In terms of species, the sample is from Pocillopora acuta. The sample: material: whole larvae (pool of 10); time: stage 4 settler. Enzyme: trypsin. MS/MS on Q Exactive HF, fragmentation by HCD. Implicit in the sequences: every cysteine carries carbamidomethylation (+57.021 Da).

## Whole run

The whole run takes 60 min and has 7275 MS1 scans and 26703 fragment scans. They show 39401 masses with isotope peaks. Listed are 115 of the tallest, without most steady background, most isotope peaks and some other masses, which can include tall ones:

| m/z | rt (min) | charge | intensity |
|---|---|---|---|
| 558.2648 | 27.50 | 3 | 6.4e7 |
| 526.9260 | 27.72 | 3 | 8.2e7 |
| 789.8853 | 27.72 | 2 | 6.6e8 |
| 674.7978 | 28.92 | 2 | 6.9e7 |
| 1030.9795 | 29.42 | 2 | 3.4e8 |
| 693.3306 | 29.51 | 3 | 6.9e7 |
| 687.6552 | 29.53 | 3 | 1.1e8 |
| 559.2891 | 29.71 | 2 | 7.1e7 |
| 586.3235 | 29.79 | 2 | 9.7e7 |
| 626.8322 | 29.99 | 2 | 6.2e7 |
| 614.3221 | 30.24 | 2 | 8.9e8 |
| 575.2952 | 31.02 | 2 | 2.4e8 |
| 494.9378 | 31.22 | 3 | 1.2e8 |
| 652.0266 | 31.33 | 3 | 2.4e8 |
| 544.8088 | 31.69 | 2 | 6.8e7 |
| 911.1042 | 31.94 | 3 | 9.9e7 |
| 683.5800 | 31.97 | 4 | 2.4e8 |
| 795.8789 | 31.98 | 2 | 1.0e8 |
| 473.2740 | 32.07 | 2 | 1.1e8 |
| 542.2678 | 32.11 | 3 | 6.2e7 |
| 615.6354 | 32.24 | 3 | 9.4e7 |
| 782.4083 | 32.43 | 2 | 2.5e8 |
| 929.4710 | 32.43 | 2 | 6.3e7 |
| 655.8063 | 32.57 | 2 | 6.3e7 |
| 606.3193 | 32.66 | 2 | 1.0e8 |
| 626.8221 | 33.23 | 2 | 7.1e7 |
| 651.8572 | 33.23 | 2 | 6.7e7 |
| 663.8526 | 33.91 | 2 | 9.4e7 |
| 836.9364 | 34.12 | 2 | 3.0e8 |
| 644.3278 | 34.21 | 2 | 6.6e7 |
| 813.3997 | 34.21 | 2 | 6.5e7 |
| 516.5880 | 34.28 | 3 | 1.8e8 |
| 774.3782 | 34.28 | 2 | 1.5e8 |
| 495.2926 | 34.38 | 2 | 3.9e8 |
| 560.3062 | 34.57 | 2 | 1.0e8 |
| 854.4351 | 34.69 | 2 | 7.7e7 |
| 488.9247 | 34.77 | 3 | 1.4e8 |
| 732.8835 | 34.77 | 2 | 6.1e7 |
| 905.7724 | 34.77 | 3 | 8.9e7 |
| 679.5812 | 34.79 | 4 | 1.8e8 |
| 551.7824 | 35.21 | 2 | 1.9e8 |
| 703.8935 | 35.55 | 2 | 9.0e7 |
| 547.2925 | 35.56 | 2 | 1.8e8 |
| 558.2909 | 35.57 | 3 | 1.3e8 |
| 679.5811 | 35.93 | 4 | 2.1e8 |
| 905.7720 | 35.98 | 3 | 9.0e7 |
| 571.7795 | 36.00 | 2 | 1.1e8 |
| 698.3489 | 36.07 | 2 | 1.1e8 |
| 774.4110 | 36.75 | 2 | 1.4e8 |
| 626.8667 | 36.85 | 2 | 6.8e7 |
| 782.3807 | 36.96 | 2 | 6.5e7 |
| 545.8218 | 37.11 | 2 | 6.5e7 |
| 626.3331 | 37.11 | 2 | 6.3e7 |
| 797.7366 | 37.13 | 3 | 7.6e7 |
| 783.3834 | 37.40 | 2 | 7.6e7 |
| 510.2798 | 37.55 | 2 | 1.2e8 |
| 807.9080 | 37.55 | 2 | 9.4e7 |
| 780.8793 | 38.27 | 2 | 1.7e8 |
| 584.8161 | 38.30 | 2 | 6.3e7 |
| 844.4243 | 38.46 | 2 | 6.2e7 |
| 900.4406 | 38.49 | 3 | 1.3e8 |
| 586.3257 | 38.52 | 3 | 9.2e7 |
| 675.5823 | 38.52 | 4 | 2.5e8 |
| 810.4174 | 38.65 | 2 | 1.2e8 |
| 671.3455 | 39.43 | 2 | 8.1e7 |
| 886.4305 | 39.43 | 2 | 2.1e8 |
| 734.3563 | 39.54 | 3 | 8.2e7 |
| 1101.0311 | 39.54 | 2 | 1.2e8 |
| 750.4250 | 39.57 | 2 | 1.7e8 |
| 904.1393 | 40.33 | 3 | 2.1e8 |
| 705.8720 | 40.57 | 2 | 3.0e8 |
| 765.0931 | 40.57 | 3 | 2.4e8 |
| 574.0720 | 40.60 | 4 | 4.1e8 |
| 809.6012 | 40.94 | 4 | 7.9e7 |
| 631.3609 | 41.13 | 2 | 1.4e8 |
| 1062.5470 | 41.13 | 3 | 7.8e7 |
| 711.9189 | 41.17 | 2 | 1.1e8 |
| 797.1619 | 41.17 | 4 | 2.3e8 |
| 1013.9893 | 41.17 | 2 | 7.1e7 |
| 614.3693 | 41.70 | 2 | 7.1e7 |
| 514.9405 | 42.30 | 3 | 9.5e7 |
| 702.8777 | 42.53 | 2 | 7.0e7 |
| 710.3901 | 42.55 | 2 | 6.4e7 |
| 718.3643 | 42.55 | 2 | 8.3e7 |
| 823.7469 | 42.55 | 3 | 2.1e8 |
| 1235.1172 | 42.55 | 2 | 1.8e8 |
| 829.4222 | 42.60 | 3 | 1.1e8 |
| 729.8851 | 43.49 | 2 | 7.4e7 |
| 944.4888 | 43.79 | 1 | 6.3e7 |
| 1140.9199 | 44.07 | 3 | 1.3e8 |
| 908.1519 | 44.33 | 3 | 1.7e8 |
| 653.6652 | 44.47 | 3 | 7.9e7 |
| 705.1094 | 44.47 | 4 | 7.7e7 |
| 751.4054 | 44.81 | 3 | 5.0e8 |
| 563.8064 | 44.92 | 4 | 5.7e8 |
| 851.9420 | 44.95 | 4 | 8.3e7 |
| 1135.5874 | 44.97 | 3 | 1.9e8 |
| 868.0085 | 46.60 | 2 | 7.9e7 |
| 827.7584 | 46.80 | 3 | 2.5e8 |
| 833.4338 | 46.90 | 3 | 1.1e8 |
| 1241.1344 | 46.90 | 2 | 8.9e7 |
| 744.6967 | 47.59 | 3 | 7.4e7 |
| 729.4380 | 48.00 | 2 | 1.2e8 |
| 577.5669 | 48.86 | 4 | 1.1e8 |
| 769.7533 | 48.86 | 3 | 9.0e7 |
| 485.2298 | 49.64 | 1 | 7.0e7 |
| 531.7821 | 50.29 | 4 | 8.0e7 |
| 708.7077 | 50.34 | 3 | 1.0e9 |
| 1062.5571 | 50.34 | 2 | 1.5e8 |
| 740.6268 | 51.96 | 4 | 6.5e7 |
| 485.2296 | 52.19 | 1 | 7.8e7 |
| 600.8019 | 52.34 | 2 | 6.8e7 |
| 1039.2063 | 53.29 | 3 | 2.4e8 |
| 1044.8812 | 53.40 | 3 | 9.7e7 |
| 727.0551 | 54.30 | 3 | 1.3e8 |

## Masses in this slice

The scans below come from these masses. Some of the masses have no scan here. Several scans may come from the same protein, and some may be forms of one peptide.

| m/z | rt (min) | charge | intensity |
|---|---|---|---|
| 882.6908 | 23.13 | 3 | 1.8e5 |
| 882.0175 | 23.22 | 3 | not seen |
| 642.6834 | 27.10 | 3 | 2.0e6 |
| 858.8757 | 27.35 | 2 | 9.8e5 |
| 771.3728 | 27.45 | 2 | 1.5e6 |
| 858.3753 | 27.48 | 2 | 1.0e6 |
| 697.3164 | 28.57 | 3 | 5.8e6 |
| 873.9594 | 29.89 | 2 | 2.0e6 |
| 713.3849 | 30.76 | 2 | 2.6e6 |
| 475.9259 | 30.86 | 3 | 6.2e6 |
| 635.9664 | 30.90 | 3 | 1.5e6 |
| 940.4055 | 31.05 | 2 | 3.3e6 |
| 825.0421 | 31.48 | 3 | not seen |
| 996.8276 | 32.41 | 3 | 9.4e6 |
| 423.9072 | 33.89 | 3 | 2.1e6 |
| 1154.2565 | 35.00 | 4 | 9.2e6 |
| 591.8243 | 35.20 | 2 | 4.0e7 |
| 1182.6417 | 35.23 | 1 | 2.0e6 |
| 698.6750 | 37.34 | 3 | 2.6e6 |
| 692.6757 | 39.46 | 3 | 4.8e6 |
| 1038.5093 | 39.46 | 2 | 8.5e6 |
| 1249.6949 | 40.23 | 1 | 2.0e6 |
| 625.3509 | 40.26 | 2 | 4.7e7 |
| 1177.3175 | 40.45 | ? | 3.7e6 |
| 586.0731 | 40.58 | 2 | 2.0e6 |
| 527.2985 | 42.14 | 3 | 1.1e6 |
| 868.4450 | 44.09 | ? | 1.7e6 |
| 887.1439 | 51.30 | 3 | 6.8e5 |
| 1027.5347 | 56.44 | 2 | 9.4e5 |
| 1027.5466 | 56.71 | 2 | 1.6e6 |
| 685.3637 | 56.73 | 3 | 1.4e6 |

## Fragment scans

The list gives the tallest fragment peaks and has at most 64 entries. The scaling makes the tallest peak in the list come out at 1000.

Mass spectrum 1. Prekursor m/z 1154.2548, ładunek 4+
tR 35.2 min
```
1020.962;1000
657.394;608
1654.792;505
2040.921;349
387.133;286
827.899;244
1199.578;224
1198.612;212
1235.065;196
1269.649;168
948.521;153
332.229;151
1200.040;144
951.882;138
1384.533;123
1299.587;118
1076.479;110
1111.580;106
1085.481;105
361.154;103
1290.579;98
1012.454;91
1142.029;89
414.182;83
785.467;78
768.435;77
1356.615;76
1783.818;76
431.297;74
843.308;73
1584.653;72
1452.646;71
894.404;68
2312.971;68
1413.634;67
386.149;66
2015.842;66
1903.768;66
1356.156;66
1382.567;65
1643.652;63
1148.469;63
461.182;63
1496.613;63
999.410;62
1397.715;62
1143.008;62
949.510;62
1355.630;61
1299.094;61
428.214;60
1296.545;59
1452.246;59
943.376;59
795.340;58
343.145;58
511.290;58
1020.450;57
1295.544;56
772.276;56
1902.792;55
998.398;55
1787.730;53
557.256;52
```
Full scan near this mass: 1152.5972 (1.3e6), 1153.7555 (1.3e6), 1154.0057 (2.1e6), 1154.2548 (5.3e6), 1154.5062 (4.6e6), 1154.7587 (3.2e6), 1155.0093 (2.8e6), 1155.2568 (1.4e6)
Suggested sequence: VCTAQCYAGHFSNSGFDLQADLEPCEPCQASYYQPEVGKK at M+2 (95%)
Identified fragments:
1020.96 y17²⁺
657.39 y6
1654.79 y14
2040.92 y17
387.13 internal-EPC
827.90 y14²⁺
1198.61 y10
1235.07 y21²⁺
1269.65 y11
948.52 y8
332.23 y3
951.88 b17²⁺
1299.59 y22²⁺ isotope
1076.48 y18-H2O²⁺
1111.58 y9
1085.48 y18²⁺
361.15 b3
1290.58 y22-NH3²⁺
1012.45 y17-NH3²⁺
1142.03 y19²⁺
414.18 b4-H2O
768.44 y7-NH3
1783.82 y15
431.30 y4
386.15 internal-PCQ
2015.84 b18
1382.57 b12
1148.47 b10
461.18 internal-CTAQ
1496.61 b13
999.41 b18-H2O²⁺
1397.72 y12
1355.63 y23²⁺
1299.09 y22²⁺
428.21 internal-DLQA
1296.55 b11 isotope
943.38 b17-NH3²⁺
343.15 b3-H2O
511.29 internal-PEVGK
1295.54 b11
772.28 internal-PCEPCQ
1787.73 b16

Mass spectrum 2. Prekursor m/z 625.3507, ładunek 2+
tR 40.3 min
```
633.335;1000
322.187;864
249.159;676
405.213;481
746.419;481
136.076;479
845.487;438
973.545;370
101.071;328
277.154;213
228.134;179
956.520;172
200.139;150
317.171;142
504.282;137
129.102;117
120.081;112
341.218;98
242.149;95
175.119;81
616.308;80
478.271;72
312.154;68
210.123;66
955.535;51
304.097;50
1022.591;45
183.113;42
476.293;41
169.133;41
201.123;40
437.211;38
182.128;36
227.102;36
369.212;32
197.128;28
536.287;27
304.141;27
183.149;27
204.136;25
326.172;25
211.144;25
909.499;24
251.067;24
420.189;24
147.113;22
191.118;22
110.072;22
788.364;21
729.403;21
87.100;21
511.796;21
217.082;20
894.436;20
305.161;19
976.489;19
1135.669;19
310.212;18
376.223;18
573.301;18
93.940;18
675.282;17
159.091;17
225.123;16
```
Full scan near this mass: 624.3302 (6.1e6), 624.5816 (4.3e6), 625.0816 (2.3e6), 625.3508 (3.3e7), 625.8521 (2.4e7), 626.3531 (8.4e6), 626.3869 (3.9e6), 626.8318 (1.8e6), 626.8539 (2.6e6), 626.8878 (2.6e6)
Suggested sequence: YIQVIPVDFR (99%)
Identified fragments:
633.34 y5
322.19 y2
249.16 a2
405.21 b3
746.42 y6
136.08 Y immonium
845.49 y7
973.55 y8
101.07 Q immonium
277.15 b2
228.13 internal-QV
956.52 y8-NH3
200.14 internal-QV-CO
317.17 y5²⁺
504.28 b4
120.08 F immonium
341.22 internal-IQV
242.15 internal-IQ
175.12 y1
616.31 y5-NH3
478.27 y8-H2O²⁺
312.15 internal-PVD
955.54 y8-H2O
169.13 internal-PV-CO
437.21 y3
197.13 internal-PV
536.29 y4
183.15 internal-IP-CO
211.14 internal-IP
420.19 y3-NH3
305.16 y2-NH3
310.21 internal-VIP

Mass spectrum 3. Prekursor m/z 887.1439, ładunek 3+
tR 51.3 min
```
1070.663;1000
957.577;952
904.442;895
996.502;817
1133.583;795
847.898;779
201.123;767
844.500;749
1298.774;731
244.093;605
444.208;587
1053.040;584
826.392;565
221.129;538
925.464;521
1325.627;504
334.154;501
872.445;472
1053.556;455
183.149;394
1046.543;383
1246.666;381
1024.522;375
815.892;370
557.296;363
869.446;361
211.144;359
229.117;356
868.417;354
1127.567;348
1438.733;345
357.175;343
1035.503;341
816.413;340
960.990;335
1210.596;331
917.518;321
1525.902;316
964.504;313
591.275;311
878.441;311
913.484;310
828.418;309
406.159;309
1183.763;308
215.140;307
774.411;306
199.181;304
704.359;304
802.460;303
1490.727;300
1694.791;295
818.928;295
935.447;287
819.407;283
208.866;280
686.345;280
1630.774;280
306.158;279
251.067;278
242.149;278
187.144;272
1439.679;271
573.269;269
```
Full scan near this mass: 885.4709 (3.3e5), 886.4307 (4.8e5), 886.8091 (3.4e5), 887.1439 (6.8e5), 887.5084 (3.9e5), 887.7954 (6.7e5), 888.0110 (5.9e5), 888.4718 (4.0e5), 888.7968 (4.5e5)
Suggested sequence: no confident match

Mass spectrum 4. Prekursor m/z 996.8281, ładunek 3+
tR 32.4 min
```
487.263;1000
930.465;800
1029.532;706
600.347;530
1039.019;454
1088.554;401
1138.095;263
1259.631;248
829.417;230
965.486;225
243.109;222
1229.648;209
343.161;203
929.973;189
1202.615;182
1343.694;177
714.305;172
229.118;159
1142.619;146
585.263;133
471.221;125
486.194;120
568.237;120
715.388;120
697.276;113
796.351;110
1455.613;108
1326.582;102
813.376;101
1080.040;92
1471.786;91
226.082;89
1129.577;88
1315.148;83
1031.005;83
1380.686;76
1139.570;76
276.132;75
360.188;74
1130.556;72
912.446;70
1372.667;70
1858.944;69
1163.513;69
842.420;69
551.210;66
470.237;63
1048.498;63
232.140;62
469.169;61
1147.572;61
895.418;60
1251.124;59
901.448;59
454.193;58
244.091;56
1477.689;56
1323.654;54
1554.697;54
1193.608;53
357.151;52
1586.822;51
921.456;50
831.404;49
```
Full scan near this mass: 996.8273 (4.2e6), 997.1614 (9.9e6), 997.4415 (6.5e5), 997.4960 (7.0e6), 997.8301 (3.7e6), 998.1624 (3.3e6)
Suggested sequence: DINQNEVVFAGNTDKNSIVTNDIPSAGR (99%)
Identified fragments:
487.26 y5
930.47 y9
1029.53 y10
600.35 y6
1039.02 y20²⁺
1088.55 y21²⁺
1138.10 y22²⁺
1259.63 y24²⁺
829.42 y8
965.49 y19²⁺
243.11 internal-NQ
1229.65 y12
343.16 b3
929.97 y18²⁺
1202.62 y23²⁺
1343.69 y13
714.31 b6
229.12 b2
1142.62 y11
585.26 b5
471.22 b4
486.19 internal-NQNE
568.24 b5-NH3
697.28 b6-NH3
796.35 b7-NH3
813.38 b7
1080.04 y21-NH3²⁺
1471.79 y14
226.08 internal-NE-H2O
1129.58 y22-NH3²⁺
1315.15 y25-NH3²⁺
1380.69 y26²⁺
276.13 internal-FAG
1130.56 b10
912.45 b8
470.24 y5-NH3
232.14 y2
895.42 b8-NH3
1251.12 y24-NH3²⁺
901.45 y17²⁺
454.19 b4-NH3
244.09 internal-NE
1323.65 y25²⁺
1193.61 y23-H2O²⁺
357.15 internal-NQN
1586.82 y15
921.46 y18-NH3²⁺

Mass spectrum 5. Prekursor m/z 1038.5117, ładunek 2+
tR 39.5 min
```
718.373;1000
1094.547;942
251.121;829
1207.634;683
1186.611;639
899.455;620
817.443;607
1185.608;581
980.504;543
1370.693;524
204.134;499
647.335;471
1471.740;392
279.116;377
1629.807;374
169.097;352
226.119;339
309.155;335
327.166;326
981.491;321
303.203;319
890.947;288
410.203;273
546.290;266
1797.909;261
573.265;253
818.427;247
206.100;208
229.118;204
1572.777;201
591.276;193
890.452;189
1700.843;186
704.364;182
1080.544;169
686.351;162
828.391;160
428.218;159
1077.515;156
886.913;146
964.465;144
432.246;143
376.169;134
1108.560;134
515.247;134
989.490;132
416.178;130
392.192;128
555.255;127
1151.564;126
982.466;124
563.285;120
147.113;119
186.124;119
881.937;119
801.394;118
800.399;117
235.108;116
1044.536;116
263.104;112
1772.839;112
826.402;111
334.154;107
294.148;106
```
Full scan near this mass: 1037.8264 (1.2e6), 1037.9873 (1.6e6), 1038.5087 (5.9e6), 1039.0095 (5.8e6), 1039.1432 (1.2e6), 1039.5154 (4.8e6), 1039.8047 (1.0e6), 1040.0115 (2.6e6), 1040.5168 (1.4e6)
Suggested sequence: MFPAGTTYLNYVATNEVGK (99%)
Identified fragments:
718.37 y7
1094.55 y10
251.12 a2
1207.63 y11
899.46 y17²⁺
817.44 y8
980.50 y9
1370.69 y12
204.13 y2
647.34 y6
1471.74 y13
279.12 b2
1629.81 y15
169.10 internal-PA
226.12 internal-PAG
327.17 internal-PAGT
303.20 y3
890.95 y17-NH3²⁺
546.29 y5
1797.91 y17
229.12 internal-EV
1572.78 y14
591.28 internal-PAGTTY
890.45 y17-H2O²⁺
1700.84 y16
1077.52 y10-NH3
964.47 b9-H2O
432.25 y4
376.17 b3
416.18 internal-ATNE
982.47 b9
147.11 y1
186.12 y2-H2O

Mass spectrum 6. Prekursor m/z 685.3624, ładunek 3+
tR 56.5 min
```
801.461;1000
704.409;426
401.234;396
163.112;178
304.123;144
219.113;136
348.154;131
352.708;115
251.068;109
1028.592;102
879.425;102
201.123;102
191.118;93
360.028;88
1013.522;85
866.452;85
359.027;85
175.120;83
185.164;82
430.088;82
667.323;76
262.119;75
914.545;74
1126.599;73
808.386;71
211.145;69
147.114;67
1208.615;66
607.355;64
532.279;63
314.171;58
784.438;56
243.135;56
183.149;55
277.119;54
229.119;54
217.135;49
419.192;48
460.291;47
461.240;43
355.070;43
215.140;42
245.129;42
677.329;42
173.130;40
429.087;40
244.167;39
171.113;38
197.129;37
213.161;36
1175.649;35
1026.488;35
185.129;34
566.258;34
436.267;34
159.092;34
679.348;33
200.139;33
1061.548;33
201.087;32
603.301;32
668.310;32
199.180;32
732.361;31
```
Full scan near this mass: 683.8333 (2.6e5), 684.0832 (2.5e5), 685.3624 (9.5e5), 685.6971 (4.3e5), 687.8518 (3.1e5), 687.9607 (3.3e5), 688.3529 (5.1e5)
Suggested sequence: FAELAFEAFNLPPFVSVR (99%)
Identified fragments:
801.46 y7
704.41 y6
401.23 y7²⁺
219.11 b2
348.15 b3
352.71 y6²⁺
1028.59 y9
879.43 b8
191.12 a2
175.12 y1
262.12 internal-FN
914.55 y8
808.39 b7
211.15 internal-LP
607.36 y5
532.28 b5
314.17 internal-AEL
784.44 y7-NH3
243.14 internal-EL
183.15 internal-LP-CO
277.12 internal-FE
217.14 internal-PF-CO
419.19 internal-AFEA
460.29 y4
461.24 b4
215.14 internal-EL-CO
245.13 internal-PF
1175.65 y10
1026.49 b9
185.13 internal-LA
679.35 b6
201.09 internal-AE

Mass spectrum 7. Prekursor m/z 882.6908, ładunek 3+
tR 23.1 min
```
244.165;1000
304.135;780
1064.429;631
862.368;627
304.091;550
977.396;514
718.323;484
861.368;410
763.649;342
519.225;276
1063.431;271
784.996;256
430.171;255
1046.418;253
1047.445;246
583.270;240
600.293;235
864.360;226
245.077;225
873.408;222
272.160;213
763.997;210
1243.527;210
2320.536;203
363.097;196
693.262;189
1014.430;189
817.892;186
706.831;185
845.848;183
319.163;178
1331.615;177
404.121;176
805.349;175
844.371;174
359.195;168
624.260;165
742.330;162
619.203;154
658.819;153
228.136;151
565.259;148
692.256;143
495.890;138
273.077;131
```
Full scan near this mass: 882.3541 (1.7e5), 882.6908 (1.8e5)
Suggested sequence: LNSDGLTCSDIDECSDGSAQCDPK at M+2 (99%)
Identified fragments:
244.17 y2
1064.43 y10
862.37 y8
977.40 y9
718.32 y6
861.37 b8
519.23 y4
1063.43 b10
1046.42 b10-NH3
583.27 b6-NH3
600.29 b6
245.08 internal-DE
272.16 internal-GLT
363.10 internal-CSD
404.12 internal-QCD
805.35 y7
844.37 y8-H2O
359.20 y3
228.14 b2

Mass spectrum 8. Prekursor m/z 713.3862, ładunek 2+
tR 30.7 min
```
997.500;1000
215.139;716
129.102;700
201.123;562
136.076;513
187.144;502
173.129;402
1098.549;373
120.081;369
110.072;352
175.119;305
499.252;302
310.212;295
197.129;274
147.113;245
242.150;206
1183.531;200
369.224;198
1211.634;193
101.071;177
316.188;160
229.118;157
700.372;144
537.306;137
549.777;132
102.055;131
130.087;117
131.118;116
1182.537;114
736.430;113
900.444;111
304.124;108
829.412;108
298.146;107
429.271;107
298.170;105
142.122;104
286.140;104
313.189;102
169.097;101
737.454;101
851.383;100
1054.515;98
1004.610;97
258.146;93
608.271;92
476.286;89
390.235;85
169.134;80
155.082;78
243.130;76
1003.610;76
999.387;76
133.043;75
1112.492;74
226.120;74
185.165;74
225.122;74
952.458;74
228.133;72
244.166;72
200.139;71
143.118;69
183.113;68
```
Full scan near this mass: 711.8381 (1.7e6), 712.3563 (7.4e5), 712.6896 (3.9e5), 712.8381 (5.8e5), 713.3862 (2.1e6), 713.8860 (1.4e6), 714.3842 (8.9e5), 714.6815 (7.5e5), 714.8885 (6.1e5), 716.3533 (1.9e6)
Suggested sequence: ITITPAEYFKDK (99%)
Identified fragments:
997.50 y8
215.14 b2
129.10 y1-H2O
136.08 Y immonium
187.14 a2
1098.55 y9
120.08 F immonium
499.25 y8²⁺
310.21 b3-H2O
197.13 b2-H2O
147.11 y1
1211.63 y10
316.19 internal-TIT
700.37 y5
537.31 y4
549.78 y9²⁺
102.06 E immonium
130.09 y1-NH3
900.44 y7
829.41 y6
429.27 b4
169.10 internal-PA
608.27 internal-PAEYF
390.24 y3

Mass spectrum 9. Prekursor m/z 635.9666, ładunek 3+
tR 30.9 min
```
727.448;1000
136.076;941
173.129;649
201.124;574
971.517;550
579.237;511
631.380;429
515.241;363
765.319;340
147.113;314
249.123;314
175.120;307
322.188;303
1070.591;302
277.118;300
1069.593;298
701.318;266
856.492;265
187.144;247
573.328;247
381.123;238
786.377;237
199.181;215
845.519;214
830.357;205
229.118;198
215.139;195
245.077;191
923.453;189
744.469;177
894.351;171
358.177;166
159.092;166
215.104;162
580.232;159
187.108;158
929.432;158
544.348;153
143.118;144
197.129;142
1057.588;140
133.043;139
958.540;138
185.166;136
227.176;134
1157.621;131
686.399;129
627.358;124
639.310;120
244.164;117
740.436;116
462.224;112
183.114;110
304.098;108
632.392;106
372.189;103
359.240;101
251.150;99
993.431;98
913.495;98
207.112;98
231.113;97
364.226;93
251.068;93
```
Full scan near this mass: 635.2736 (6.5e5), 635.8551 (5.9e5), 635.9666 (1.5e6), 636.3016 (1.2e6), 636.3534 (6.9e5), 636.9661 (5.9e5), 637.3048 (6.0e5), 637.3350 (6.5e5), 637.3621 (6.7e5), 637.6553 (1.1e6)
Suggested sequence: CGYVCNSGYTLSGVQIK (90%)
Identified fragments:
727.45 y7-NH3
136.08 Y immonium
631.38 y6
147.11 y1
381.12 b3
845.52 y8
744.47 y7
544.35 y5
133.04 a1
244.16 y4²⁺
372.19 internal-SGVQ
364.23 y7-NH3²⁺
Likely co-fragmented peptide: LSVDEPTGIALR (2+, m/z 635.85): y1 175.12, b2 201.12, y3 359.24, y8 856.49, y9 971.52, y10 1070.59, y11 1157.62

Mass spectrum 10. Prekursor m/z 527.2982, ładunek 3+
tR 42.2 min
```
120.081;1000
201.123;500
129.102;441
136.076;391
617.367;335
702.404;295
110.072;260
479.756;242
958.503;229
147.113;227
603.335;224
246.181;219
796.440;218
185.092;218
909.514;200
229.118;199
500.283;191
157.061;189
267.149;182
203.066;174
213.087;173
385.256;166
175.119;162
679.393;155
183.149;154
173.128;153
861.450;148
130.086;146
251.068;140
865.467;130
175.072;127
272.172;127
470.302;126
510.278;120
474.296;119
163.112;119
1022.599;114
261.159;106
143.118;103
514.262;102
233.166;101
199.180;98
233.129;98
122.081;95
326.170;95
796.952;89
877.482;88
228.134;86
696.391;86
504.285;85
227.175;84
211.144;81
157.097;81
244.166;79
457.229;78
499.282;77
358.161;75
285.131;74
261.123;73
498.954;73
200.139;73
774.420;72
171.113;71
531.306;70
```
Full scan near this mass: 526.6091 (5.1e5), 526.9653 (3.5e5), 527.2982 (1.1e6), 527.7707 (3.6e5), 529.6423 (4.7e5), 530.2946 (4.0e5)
Suggested sequence: DKLIFPYVELDVK at M+1 (98%)
Identified fragments:
120.08 F immonium
129.10 y1-H2O
136.08 Y immonium
617.37 b5
702.40 y6
147.11 y1
603.34 y5
246.18 y2
130.09 y1-NH3
865.47 y7
470.30 b4
474.30 y4
877.48 b7
457.23 internal-VELD
358.16 internal-ELD

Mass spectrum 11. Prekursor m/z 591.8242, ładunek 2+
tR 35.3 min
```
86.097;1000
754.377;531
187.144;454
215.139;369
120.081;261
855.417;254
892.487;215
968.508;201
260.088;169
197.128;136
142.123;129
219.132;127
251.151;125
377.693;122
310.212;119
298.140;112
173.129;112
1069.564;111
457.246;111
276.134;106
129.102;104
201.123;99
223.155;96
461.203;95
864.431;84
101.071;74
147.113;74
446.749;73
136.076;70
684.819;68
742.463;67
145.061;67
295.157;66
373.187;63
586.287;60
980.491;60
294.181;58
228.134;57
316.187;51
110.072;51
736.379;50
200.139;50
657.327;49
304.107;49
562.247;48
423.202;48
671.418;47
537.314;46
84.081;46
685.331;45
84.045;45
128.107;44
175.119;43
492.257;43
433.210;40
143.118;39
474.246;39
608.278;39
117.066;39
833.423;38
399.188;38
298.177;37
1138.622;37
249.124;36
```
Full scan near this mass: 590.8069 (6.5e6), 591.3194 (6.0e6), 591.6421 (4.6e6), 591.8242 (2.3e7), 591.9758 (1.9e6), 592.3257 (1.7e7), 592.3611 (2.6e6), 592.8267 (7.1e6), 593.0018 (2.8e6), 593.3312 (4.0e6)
Compared with scan 8, the neutral mass is about 243.12 Da lighter. Shared peaks include scan 8's b2 and y1. Shifted by that mass: that scan's y4 to 294.18 (y2 here), y5 to 457.25 (y3 here), y6 to 586.29 (y4 here), y7 to 657.33 (y5 here), y8 to 754.38 (y6 here).
Suggested sequence: ITITPAEYFK (99%)
Identified fragments:
86.10 L/I immonium
754.38 y6
187.14 a2
215.14 b2
120.08 F immonium
855.42 y7
968.51 y8
197.13 b2-H2O
377.69 y6²⁺
310.21 b3-H2O
298.14 internal-PAE
1069.56 y9
457.25 y3
129.10 y1-H2O
461.20 internal-PAEY
147.11 y1
136.08 Y immonium
586.29 y4
294.18 y2
316.19 internal-TIT
657.33 y5
84.08 K-NH3 immonium
84.05 E-H2O immonium
399.19 internal-TPAE
298.18 internal-TIT-H2O

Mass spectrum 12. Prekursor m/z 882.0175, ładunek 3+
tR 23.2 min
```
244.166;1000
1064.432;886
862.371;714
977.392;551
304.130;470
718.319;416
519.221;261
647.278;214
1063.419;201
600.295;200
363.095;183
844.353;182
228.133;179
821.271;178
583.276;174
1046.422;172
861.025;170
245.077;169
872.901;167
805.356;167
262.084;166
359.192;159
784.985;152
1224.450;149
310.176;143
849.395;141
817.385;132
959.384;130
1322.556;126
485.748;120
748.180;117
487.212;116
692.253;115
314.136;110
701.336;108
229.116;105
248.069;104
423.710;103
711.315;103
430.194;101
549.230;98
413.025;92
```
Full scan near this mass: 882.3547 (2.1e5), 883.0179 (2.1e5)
Suggested sequence: LNSDGLTCSDIDECSDGSAQCDPK (99%)
Identified fragments:
244.17 y2
1064.43 y10
862.37 y8
977.39 y9
718.32 y6
519.22 y4
647.28 y5
1063.42 b10
600.30 b6
363.10 internal-CSD
844.35 b8-NH3
228.13 b2
583.28 b6-NH3
1046.42 b10-NH3
245.08 internal-DE
805.36 y7
262.08 internal-TC
359.19 y3
1224.45 y11
959.38 y9-H2O
487.21 b5
701.34 b7
229.12 internal-DI
248.07 internal-CS
430.19 b4

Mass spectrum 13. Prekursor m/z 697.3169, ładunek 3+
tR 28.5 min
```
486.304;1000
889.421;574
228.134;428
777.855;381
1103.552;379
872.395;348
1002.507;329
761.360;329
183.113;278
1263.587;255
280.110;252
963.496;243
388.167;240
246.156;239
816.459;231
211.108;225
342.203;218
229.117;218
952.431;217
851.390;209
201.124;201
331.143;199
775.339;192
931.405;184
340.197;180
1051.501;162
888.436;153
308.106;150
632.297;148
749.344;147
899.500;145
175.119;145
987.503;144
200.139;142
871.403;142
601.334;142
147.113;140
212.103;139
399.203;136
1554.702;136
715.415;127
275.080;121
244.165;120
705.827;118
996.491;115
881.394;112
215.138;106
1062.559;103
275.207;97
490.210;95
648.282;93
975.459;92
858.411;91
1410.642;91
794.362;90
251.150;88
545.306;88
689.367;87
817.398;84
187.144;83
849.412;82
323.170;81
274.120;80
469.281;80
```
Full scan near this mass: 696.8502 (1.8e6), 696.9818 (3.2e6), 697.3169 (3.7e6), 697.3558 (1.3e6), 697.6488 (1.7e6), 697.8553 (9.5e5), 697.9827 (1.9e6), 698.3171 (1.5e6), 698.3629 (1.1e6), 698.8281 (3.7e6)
Suggested sequence: LNCFGSFCTIQCDPNKK at M+1 (99%)
Identified fragments:
486.30 y4
889.42 y7
228.13 b2
777.86 y13²⁺
1103.55 y9
872.40 y7-NH3
1002.51 y8
761.36 y6
1263.59 y10
280.11 internal-CF-CO
388.17 b3
211.11 b2-NH3
851.39 y14²⁺
931.41 y15²⁺
340.20 internal-PNK
308.11 internal-CF
632.30 y10²⁺
749.34 y12²⁺
200.14 a2
871.40 y7-H2O
601.33 y5
147.11 y1
212.10 internal-PN
1554.70 y13
275.08 internal-NC
705.83 y11²⁺
215.14 internal-TI
275.21 y2
1410.64 y11
187.14 internal-TI-CO
469.28 y4-NH3

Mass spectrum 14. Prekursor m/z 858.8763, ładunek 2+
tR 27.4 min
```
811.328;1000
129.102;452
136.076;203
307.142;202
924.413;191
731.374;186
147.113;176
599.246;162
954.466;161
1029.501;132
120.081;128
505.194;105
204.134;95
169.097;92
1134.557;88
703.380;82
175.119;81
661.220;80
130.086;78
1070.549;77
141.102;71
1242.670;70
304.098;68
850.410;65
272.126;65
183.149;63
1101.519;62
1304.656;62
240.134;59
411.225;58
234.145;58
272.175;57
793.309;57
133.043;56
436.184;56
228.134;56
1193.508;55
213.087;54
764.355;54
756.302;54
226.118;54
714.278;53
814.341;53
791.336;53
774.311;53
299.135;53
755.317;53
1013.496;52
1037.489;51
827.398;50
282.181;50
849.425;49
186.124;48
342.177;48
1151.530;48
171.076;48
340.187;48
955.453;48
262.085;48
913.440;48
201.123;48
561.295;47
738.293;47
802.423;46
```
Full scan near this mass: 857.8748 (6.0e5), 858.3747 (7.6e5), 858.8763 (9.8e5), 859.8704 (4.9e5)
Suggested sequence: STTCNNLIPDYECK at M+2 (99%)
Identified fragments:
811.33 y6
129.10 y1-H2O
136.08 Y immonium
307.14 y2
924.41 y7
147.11 y1
599.25 y4
505.19 internal-PDYE
661.22 b6-NH3
130.09 y1-NH3
272.13 b3-H2O
793.31 y6-H2O
133.04 C(cam) immonium
436.18 y3
228.13 internal-NL
213.09 internal-PD
714.28 y5
791.34 b7
774.31 b7-NH3
755.32 y12-NH3²⁺
1037.49 y8
342.18 internal-NNL
1151.53 y9
171.08 b2-H2O
262.09 internal-TC

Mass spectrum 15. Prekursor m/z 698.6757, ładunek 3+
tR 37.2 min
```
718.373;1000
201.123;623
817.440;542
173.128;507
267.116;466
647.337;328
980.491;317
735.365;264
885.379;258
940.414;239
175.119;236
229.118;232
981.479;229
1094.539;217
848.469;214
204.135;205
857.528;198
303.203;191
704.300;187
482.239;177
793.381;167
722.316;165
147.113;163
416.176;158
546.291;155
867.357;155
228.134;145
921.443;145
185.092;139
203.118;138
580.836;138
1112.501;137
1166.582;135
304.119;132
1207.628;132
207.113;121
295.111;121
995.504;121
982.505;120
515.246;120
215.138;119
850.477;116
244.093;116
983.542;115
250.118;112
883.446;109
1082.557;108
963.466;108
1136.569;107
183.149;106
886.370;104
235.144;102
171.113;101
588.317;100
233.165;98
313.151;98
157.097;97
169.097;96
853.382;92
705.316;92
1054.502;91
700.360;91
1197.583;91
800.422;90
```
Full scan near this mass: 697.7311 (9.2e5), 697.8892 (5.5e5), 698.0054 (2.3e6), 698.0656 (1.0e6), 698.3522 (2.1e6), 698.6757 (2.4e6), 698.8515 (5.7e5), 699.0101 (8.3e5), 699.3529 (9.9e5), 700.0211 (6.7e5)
Suggested sequence: M(+15.99)FPAGTTYLNYVATNEVGK at M+2 (99%)
Identified fragments:
718.37 y7
201.12 internal-EV-CO
817.44 y8
267.12 a2
647.34 y6
980.49 y9
885.38 b8
229.12 internal-EV
1094.54 y10
204.14 y2
303.20 y3
704.30 b7-H2O
482.24 y9-NH3²⁺
722.32 b7
147.11 y1
416.18 internal-ATNE
546.29 y5
867.36 b8-H2O
228.13 internal-LN
1112.50 b10
1207.63 y11
295.11 b2
244.09 internal-NE
963.47 y9-NH3
171.11 internal-VA
157.10 internal-VG
169.10 internal-PA
700.36 y7-H2O
800.42 y8-NH3

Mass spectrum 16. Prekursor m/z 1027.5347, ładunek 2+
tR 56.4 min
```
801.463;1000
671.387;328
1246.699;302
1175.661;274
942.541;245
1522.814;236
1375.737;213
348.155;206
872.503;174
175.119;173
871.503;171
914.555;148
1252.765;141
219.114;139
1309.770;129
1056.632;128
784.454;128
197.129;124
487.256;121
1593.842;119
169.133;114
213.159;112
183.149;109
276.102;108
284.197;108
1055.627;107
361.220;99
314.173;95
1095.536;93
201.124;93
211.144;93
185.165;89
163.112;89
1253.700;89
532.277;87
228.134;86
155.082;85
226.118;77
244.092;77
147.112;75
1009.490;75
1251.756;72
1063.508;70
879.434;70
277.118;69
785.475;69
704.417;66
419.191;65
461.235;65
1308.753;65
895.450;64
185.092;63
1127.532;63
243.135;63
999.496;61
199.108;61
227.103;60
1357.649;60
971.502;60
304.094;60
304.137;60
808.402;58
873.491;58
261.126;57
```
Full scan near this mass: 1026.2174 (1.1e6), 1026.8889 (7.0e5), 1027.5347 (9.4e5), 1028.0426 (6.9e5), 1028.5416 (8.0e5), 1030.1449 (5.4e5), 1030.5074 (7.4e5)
The same neutral mass as scan 6, in a different charge state and at about the same time. The peaks in common include that scan's b5, b7, b8, y1, y6, y7, y8 and y10.
Suggested sequence: FAELAFEAFNLPPFVSVR (90%)
Identified fragments:
801.46 y7
1246.70 y11
1175.66 y10
1522.81 y13
1375.74 y12
348.16 b3
175.12 y1
914.56 y8
219.11 b2
1593.84 y14
183.15 internal-LP-CO
361.22 y3
314.17 internal-AEL
211.14 internal-LP
532.28 b5
228.13 internal-NL
879.43 b8
277.12 internal-FE
704.42 y6
419.19 internal-AFEA
461.24 b4
243.14 internal-EL
808.40 b7

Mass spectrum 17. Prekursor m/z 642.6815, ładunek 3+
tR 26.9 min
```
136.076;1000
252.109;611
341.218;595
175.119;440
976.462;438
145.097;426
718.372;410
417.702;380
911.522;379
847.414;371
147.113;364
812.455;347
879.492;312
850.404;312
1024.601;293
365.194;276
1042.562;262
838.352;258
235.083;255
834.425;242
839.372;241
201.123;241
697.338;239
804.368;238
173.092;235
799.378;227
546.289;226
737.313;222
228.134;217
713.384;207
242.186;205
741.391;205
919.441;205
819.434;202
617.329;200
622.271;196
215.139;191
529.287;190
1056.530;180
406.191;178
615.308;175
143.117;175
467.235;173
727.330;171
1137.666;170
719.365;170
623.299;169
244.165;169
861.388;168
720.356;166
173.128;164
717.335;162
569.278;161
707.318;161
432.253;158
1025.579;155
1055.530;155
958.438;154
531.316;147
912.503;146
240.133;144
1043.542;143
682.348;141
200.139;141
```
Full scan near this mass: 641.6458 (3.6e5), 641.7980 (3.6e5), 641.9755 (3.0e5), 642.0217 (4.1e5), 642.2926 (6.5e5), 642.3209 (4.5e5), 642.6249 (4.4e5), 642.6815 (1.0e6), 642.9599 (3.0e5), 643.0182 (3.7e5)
Suggested sequence: TAQCQTVIIVVDKEPPK (99%)
Identified fragments:
341.22 y3
145.10 a2
911.52 y8
147.11 y1
812.46 y7
1024.60 y9
173.09 b2
713.38 y6
244.17 y2

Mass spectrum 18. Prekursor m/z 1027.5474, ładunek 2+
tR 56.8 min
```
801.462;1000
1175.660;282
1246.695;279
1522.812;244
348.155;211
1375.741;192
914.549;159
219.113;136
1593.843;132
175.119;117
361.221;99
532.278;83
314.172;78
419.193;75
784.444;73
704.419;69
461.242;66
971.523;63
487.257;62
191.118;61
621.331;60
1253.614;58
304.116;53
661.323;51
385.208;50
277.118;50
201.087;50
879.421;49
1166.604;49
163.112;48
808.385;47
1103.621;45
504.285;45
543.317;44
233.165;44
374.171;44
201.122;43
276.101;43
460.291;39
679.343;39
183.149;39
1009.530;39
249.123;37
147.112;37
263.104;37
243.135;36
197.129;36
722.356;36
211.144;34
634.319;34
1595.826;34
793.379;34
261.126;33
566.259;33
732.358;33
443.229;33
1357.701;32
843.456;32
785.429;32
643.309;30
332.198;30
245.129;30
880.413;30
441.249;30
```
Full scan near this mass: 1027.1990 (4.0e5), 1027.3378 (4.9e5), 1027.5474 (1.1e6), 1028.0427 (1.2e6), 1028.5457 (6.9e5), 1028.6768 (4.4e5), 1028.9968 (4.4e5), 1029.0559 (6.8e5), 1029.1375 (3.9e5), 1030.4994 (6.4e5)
The same neutral mass as scan 6, in a different charge state and at about the same time. Recurring here: that scan's b7, b8, y1, y4, y6, y7, y8 and y10.
Suggested sequence: FAELAFEAFNLPPFVSVR (90%)
Identified fragments:
801.46 y7
1175.66 y10
1246.70 y11
1522.81 y13
348.16 b3
1375.74 y12
914.55 y8
219.11 b2
1593.84 y14
175.12 y1
361.22 y3
532.28 b5
314.17 internal-AEL
419.19 internal-AFEA
784.44 y7-NH3
704.42 y6
461.24 b4
191.12 a2
1253.61 b11
385.21 internal-AELA
277.12 internal-FE
201.09 internal-AE
879.42 b8
808.39 b7
504.29 a5
460.29 y4
679.34 b6
183.15 internal-LP-CO
249.12 internal-FE-CO
243.14 internal-EL
211.14 internal-LP
443.23 b4-H2O
332.20 internal-LAF
245.13 internal-PF
441.25 internal-PPFV

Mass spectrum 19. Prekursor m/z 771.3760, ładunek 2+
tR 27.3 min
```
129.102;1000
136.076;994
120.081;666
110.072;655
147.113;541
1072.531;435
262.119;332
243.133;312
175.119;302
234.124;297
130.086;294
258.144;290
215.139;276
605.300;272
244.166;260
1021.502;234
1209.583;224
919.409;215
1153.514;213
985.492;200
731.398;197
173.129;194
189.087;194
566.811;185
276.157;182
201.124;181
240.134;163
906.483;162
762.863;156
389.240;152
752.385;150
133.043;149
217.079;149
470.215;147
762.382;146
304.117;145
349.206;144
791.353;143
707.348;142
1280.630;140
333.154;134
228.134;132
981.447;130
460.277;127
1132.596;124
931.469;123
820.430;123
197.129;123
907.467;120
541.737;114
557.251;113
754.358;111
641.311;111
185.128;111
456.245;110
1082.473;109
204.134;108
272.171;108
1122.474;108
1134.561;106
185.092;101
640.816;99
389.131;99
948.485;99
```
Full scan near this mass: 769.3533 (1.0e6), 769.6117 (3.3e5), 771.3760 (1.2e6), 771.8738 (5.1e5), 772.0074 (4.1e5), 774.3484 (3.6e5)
Suggested sequence: NFAHSSFQYALEK (99%)
Identified fragments:
129.10 y1-H2O
136.08 Y immonium
120.08 F immonium
110.07 H immonium
147.11 y1
1072.53 y9
262.12 b2
243.13 internal-LE
234.12 a2
130.09 y1-NH3
258.14 y2-H2O
215.14 internal-LE-CO
605.30 y10²⁺
1209.58 y10
919.41 b8
1153.51 b10
985.49 y8
276.16 y2
762.86 precursor-NH3²⁺
389.24 y3
470.22 b4
791.35 b7
1280.63 y11
333.15 b3
460.28 y4
541.74 b9²⁺
557.25 b5
641.31 y11²⁺ isotope
185.13 internal-AL
1082.47 b9
640.82 y11²⁺

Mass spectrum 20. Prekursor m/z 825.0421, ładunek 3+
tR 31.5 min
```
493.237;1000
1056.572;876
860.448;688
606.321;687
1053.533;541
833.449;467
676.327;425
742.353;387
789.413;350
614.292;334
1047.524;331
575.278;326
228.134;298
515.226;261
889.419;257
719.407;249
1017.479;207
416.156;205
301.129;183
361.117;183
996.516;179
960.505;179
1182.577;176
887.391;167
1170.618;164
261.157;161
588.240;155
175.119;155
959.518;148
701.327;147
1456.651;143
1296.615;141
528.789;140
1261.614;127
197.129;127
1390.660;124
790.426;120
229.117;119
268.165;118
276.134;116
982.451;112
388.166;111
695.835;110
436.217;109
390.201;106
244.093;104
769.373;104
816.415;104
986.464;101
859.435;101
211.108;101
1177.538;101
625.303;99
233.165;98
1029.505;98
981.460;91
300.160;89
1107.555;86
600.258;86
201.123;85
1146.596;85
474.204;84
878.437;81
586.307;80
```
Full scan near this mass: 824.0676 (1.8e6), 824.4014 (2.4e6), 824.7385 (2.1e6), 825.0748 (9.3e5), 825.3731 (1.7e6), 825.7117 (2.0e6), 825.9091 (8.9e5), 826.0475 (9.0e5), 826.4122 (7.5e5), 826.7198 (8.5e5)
Suggested sequence: YHDVVQFQCNEGYNLIGSSSR (99%)
Identified fragments:
493.24 y5
606.32 y6
1053.53 y10
833.45 y8
742.35 b6
614.29 b5
228.13 internal-VQ
515.23 b4
889.42 b7
719.41 y7
1017.48 b8
416.16 b3
301.13 b2
996.52 y9
1182.58 y11
175.12 y1
1456.65 y13
1296.62 y12
276.13 internal-QF
388.17 a3
436.22 y4
244.09 internal-NE
816.42 y8-NH3

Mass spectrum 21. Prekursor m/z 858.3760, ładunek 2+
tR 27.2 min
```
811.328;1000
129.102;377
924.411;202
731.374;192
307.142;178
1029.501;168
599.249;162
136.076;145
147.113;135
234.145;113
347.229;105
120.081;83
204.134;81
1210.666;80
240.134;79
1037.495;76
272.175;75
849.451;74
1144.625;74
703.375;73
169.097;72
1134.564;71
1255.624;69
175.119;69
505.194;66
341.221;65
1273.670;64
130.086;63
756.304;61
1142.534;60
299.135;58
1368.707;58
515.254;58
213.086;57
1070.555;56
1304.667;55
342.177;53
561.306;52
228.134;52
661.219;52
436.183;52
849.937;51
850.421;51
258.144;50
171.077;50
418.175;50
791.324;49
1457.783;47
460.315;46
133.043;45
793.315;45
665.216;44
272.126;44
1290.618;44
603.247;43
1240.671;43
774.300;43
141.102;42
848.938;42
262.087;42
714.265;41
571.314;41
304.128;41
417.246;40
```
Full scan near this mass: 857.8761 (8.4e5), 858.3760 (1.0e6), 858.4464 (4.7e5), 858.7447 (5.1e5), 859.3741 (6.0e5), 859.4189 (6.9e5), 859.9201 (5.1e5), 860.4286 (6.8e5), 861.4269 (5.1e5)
Suggested sequence: STTCNNLIPDYECK at M+1 (99%)
Identified fragments:
811.33 y6
129.10 y1-H2O
924.41 y7
307.14 y2
599.25 y4
136.08 Y immonium
147.11 y1
1037.50 y8
505.19 internal-PDYE
130.09 y1-NH3
213.09 internal-PD
342.18 internal-NNL
228.13 internal-NL
661.22 b6-NH3
436.18 y3
171.08 b2-H2O
418.18 y3-H2O
791.32 b7
133.04 C(cam) immonium
793.32 y6-H2O
272.13 b3-H2O
774.30 b7-NH3
262.09 internal-TC
714.27 y5

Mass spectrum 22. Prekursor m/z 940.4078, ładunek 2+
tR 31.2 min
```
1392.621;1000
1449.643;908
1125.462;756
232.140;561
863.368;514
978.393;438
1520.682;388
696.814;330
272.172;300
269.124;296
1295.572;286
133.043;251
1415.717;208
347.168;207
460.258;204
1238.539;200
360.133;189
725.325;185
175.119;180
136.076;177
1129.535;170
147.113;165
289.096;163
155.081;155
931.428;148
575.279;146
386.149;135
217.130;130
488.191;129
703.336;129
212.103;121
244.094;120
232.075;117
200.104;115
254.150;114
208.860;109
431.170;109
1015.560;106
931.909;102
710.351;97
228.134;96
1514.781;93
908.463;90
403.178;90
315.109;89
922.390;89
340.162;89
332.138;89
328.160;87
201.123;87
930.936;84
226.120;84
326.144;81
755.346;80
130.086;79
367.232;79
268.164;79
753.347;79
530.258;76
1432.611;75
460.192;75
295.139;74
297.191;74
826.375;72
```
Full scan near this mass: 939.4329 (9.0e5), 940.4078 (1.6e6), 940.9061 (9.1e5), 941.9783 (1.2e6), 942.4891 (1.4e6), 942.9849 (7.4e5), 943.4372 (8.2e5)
Suggested sequence: AGACAGPGLFDCQDIDGR (99%)
Identified fragments:
1392.62 y12
1449.64 y13
1125.46 y9
232.14 y2
863.37 y7
978.39 y8
1520.68 y14
696.81 y12²⁺
1295.57 y11
133.04 C(cam) immonium
347.17 y3
1238.54 y10
360.13 b4
725.33 y13²⁺
175.12 y1
289.10 internal-CQ
155.08 internal-GP
575.28 y5
386.15 internal-CAGP
488.19 b6
703.34 y6
212.10 internal-GPG
244.09 internal-QD
232.08 internal-AC
200.10 b3
431.17 b5
403.18 a5
332.14 a4
226.12 internal-AGP
755.35 b9
268.16 internal-PGL
530.26 internal-PGLFD
1432.61 y13-NH3

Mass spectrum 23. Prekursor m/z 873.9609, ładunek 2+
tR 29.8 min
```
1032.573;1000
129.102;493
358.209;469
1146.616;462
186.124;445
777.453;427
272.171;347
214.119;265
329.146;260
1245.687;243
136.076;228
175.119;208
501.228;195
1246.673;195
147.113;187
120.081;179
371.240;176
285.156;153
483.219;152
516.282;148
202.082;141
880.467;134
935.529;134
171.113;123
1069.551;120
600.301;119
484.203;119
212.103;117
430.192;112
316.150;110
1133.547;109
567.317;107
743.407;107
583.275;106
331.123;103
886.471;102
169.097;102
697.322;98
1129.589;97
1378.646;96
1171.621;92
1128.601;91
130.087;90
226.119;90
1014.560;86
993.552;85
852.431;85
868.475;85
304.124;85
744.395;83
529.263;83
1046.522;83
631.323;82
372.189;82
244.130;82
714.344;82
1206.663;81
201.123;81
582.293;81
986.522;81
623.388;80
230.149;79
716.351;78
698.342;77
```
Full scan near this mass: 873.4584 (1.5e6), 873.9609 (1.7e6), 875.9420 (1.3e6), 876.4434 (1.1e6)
Suggested sequence: VANSEVNPGTPLSYAVK at M+1 (99%)
Identified fragments:
1032.57 y10
129.10 y1-H2O
1146.62 y11
186.12 internal-VN-CO
777.45 y7
214.12 internal-VN
1245.69 y12
136.08 Y immonium
501.23 b5
147.11 y1
285.16 b3
483.22 b5-H2O
202.08 internal-NS
935.53 y9
171.11 b2
600.30 b6
484.20 b5-NH3
212.10 internal-NP
430.19 internal-NSEV
316.15 internal-SEV
567.32 y5
583.28 b6-NH3
331.12 internal-NSE
697.32 b7-NH3
1129.59 y11-NH3
1128.60 y11-H2O
130.09 y1-NH3
1014.56 y10-H2O
372.19 b4
714.34 b7
201.12 internal-LS
582.29 b6-H2O

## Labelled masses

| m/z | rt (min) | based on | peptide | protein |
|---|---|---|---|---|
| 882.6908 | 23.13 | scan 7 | LNSDGLTCSDIDECSDGSAQCDPK at M+2 | Sushi, von Willebrand factor type A, EGF and pentraxin domain-containing protein 1 (A0AAU9WDN6) |
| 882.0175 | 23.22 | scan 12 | LNSDGLTCSDIDECSDGSAQCDPK | Sushi, von Willebrand factor type A, EGF and pentraxin domain-containing protein 1 (A0AAU9WDN6) |
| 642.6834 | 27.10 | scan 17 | TAQCQTVIIVVDKEPPK | Sushi, von Willebrand factor type A, EGF and pentraxin domain-containing protein 1 (A0AAU9WDN6) |
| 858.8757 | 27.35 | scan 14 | STTCNNLIPDYECK at M+2 | a variant or close relative of Sushi, von Willebrand factor type A, EGF and pentraxin domain-containing protein 1 (A0AAU9WDN6) |
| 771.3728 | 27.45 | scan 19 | NFAHSSFQYALEK | Isocitrate dehydrogenase [NADP] (A0A3M6TVL1) |
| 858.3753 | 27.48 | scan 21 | STTCNNLIPDYECK at M+1 | a variant or close relative of Sushi, von Willebrand factor type A, EGF and pentraxin domain-containing protein 1 (A0AAU9WDN6) |
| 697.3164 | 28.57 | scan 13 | LNCFGSFCTIQCDPNKK at M+1 | Sushi, von Willebrand factor type A, EGF and pentraxin domain-containing protein 1 (A0AAU9WDN6) |
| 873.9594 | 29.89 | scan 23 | VANSEVNPGTPLSYAVK at M+1 | Sushi, von Willebrand factor type A, EGF and pentraxin domain-containing protein 1 (A0AAU9WDN6) |
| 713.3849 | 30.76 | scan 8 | ITITPAEYFKDK | Sushi, von Willebrand factor type A, EGF and pentraxin domain-containing protein 1 (A0AAU9WDN6) |
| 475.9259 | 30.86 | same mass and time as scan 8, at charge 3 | ITITPAEYFKDK | Sushi, von Willebrand factor type A, EGF and pentraxin domain-containing protein 1 (A0AAU9WDN6) |
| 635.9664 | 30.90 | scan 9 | CGYVCNSGYTLSGVQIK | Sushi, von Willebrand factor type A, EGF and pentraxin domain-containing protein 1 (A0AAU9WDN6) |
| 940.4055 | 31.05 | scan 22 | AGACAGPGLFDCQDIDGR | Sushi, von Willebrand factor type A, EGF and pentraxin domain-containing protein 1 (A0AAU9WDN6) |
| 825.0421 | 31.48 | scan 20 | YHDVVQFQCNEGYNLIGSSSR | Sushi, von Willebrand factor type A, EGF and pentraxin domain-containing protein 1 (A0AAU9WDN6) |
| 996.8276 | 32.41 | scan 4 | DINQNEVVFAGNTDKNSIVTNDIPSAGR | Sushi, von Willebrand factor type A, EGF and pentraxin domain-containing protein 1 (A0AAU9WDN6) |
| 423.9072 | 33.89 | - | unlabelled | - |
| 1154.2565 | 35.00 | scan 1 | VCTAQCYAGHFSNSGFDLQADLEPCEPCQASYYQPEVGKK at M+2 | Sushi, von Willebrand factor type A, EGF and pentraxin domain-containing protein 1 (A0AAU9WDN6) |
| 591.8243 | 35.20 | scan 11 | ITITPAEYFK | Sushi, von Willebrand factor type A, EGF and pentraxin domain-containing protein 1 (A0AAU9WDN6) |
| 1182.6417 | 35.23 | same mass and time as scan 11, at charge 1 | ITITPAEYFK | Sushi, von Willebrand factor type A, EGF and pentraxin domain-containing protein 1 (A0AAU9WDN6) |
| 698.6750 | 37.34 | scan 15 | M(+15.99)FPAGTTYLNYVATNEVGK at M+2 | a variant or close relative of Sushi, von Willebrand factor type A, EGF and pentraxin domain-containing protein 1 (A0AAU9WDN6) |
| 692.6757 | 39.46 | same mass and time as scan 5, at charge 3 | MFPAGTTYLNYVATNEVGK | a variant or close relative of Sushi, von Willebrand factor type A, EGF and pentraxin domain-containing protein 1 (A0AAU9WDN6) |
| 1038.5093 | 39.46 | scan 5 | MFPAGTTYLNYVATNEVGK | a variant or close relative of Sushi, von Willebrand factor type A, EGF and pentraxin domain-containing protein 1 (A0AAU9WDN6) |
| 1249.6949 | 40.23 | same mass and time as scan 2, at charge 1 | YIQVIPVDFR | Sushi, von Willebrand factor type A, EGF and pentraxin domain-containing protein 1 (A0AAU9WDN6) |
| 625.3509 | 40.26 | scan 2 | YIQVIPVDFR | Sushi, von Willebrand factor type A, EGF and pentraxin domain-containing protein 1 (A0AAU9WDN6) |
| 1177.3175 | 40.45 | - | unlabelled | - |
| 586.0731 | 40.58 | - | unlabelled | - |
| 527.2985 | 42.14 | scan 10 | DKLIFPYVELDVK at M+1 | Isocitrate dehydrogenase [NADP] (A0A3M6TVL1) |
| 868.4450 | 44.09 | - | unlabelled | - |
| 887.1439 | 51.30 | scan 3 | unlabelled | - |
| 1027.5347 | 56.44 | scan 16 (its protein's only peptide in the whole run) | FAELAFEAFNLPPFVSVR | Phosphoglucomutase-2 (A0A3M6TAG9) (rests on one peptide) |
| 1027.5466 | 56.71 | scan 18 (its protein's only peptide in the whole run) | FAELAFEAFNLPPFVSVR | Phosphoglucomutase-2 (A0A3M6TAG9) (rests on one peptide) |
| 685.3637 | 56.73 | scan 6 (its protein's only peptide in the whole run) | FAELAFEAFNLPPFVSVR | Phosphoglucomutase-2 (A0A3M6TAG9) (rests on one peptide) |

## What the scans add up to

- Scans 1, 2, 4, 5, 7, 8, 9, 11, 12, 13, 14, 15, 17, 20, 21, 22 and 23: 14 peptides of Sushi, von Willebrand factor type A, EGF and pentraxin domain-containing protein 1 (PMEA_00005976, A0AAU9WDN6, Pocillopora meandrina) or of its close relatives.
- Scans 10 and 19: 2 peptides of Isocitrate dehydrogenase [NADP] (pdam_00023242, A0A3M6TVL1, Pocillopora damicornis). These scans cover residues 27-39 and 196-208 of its 432 residues.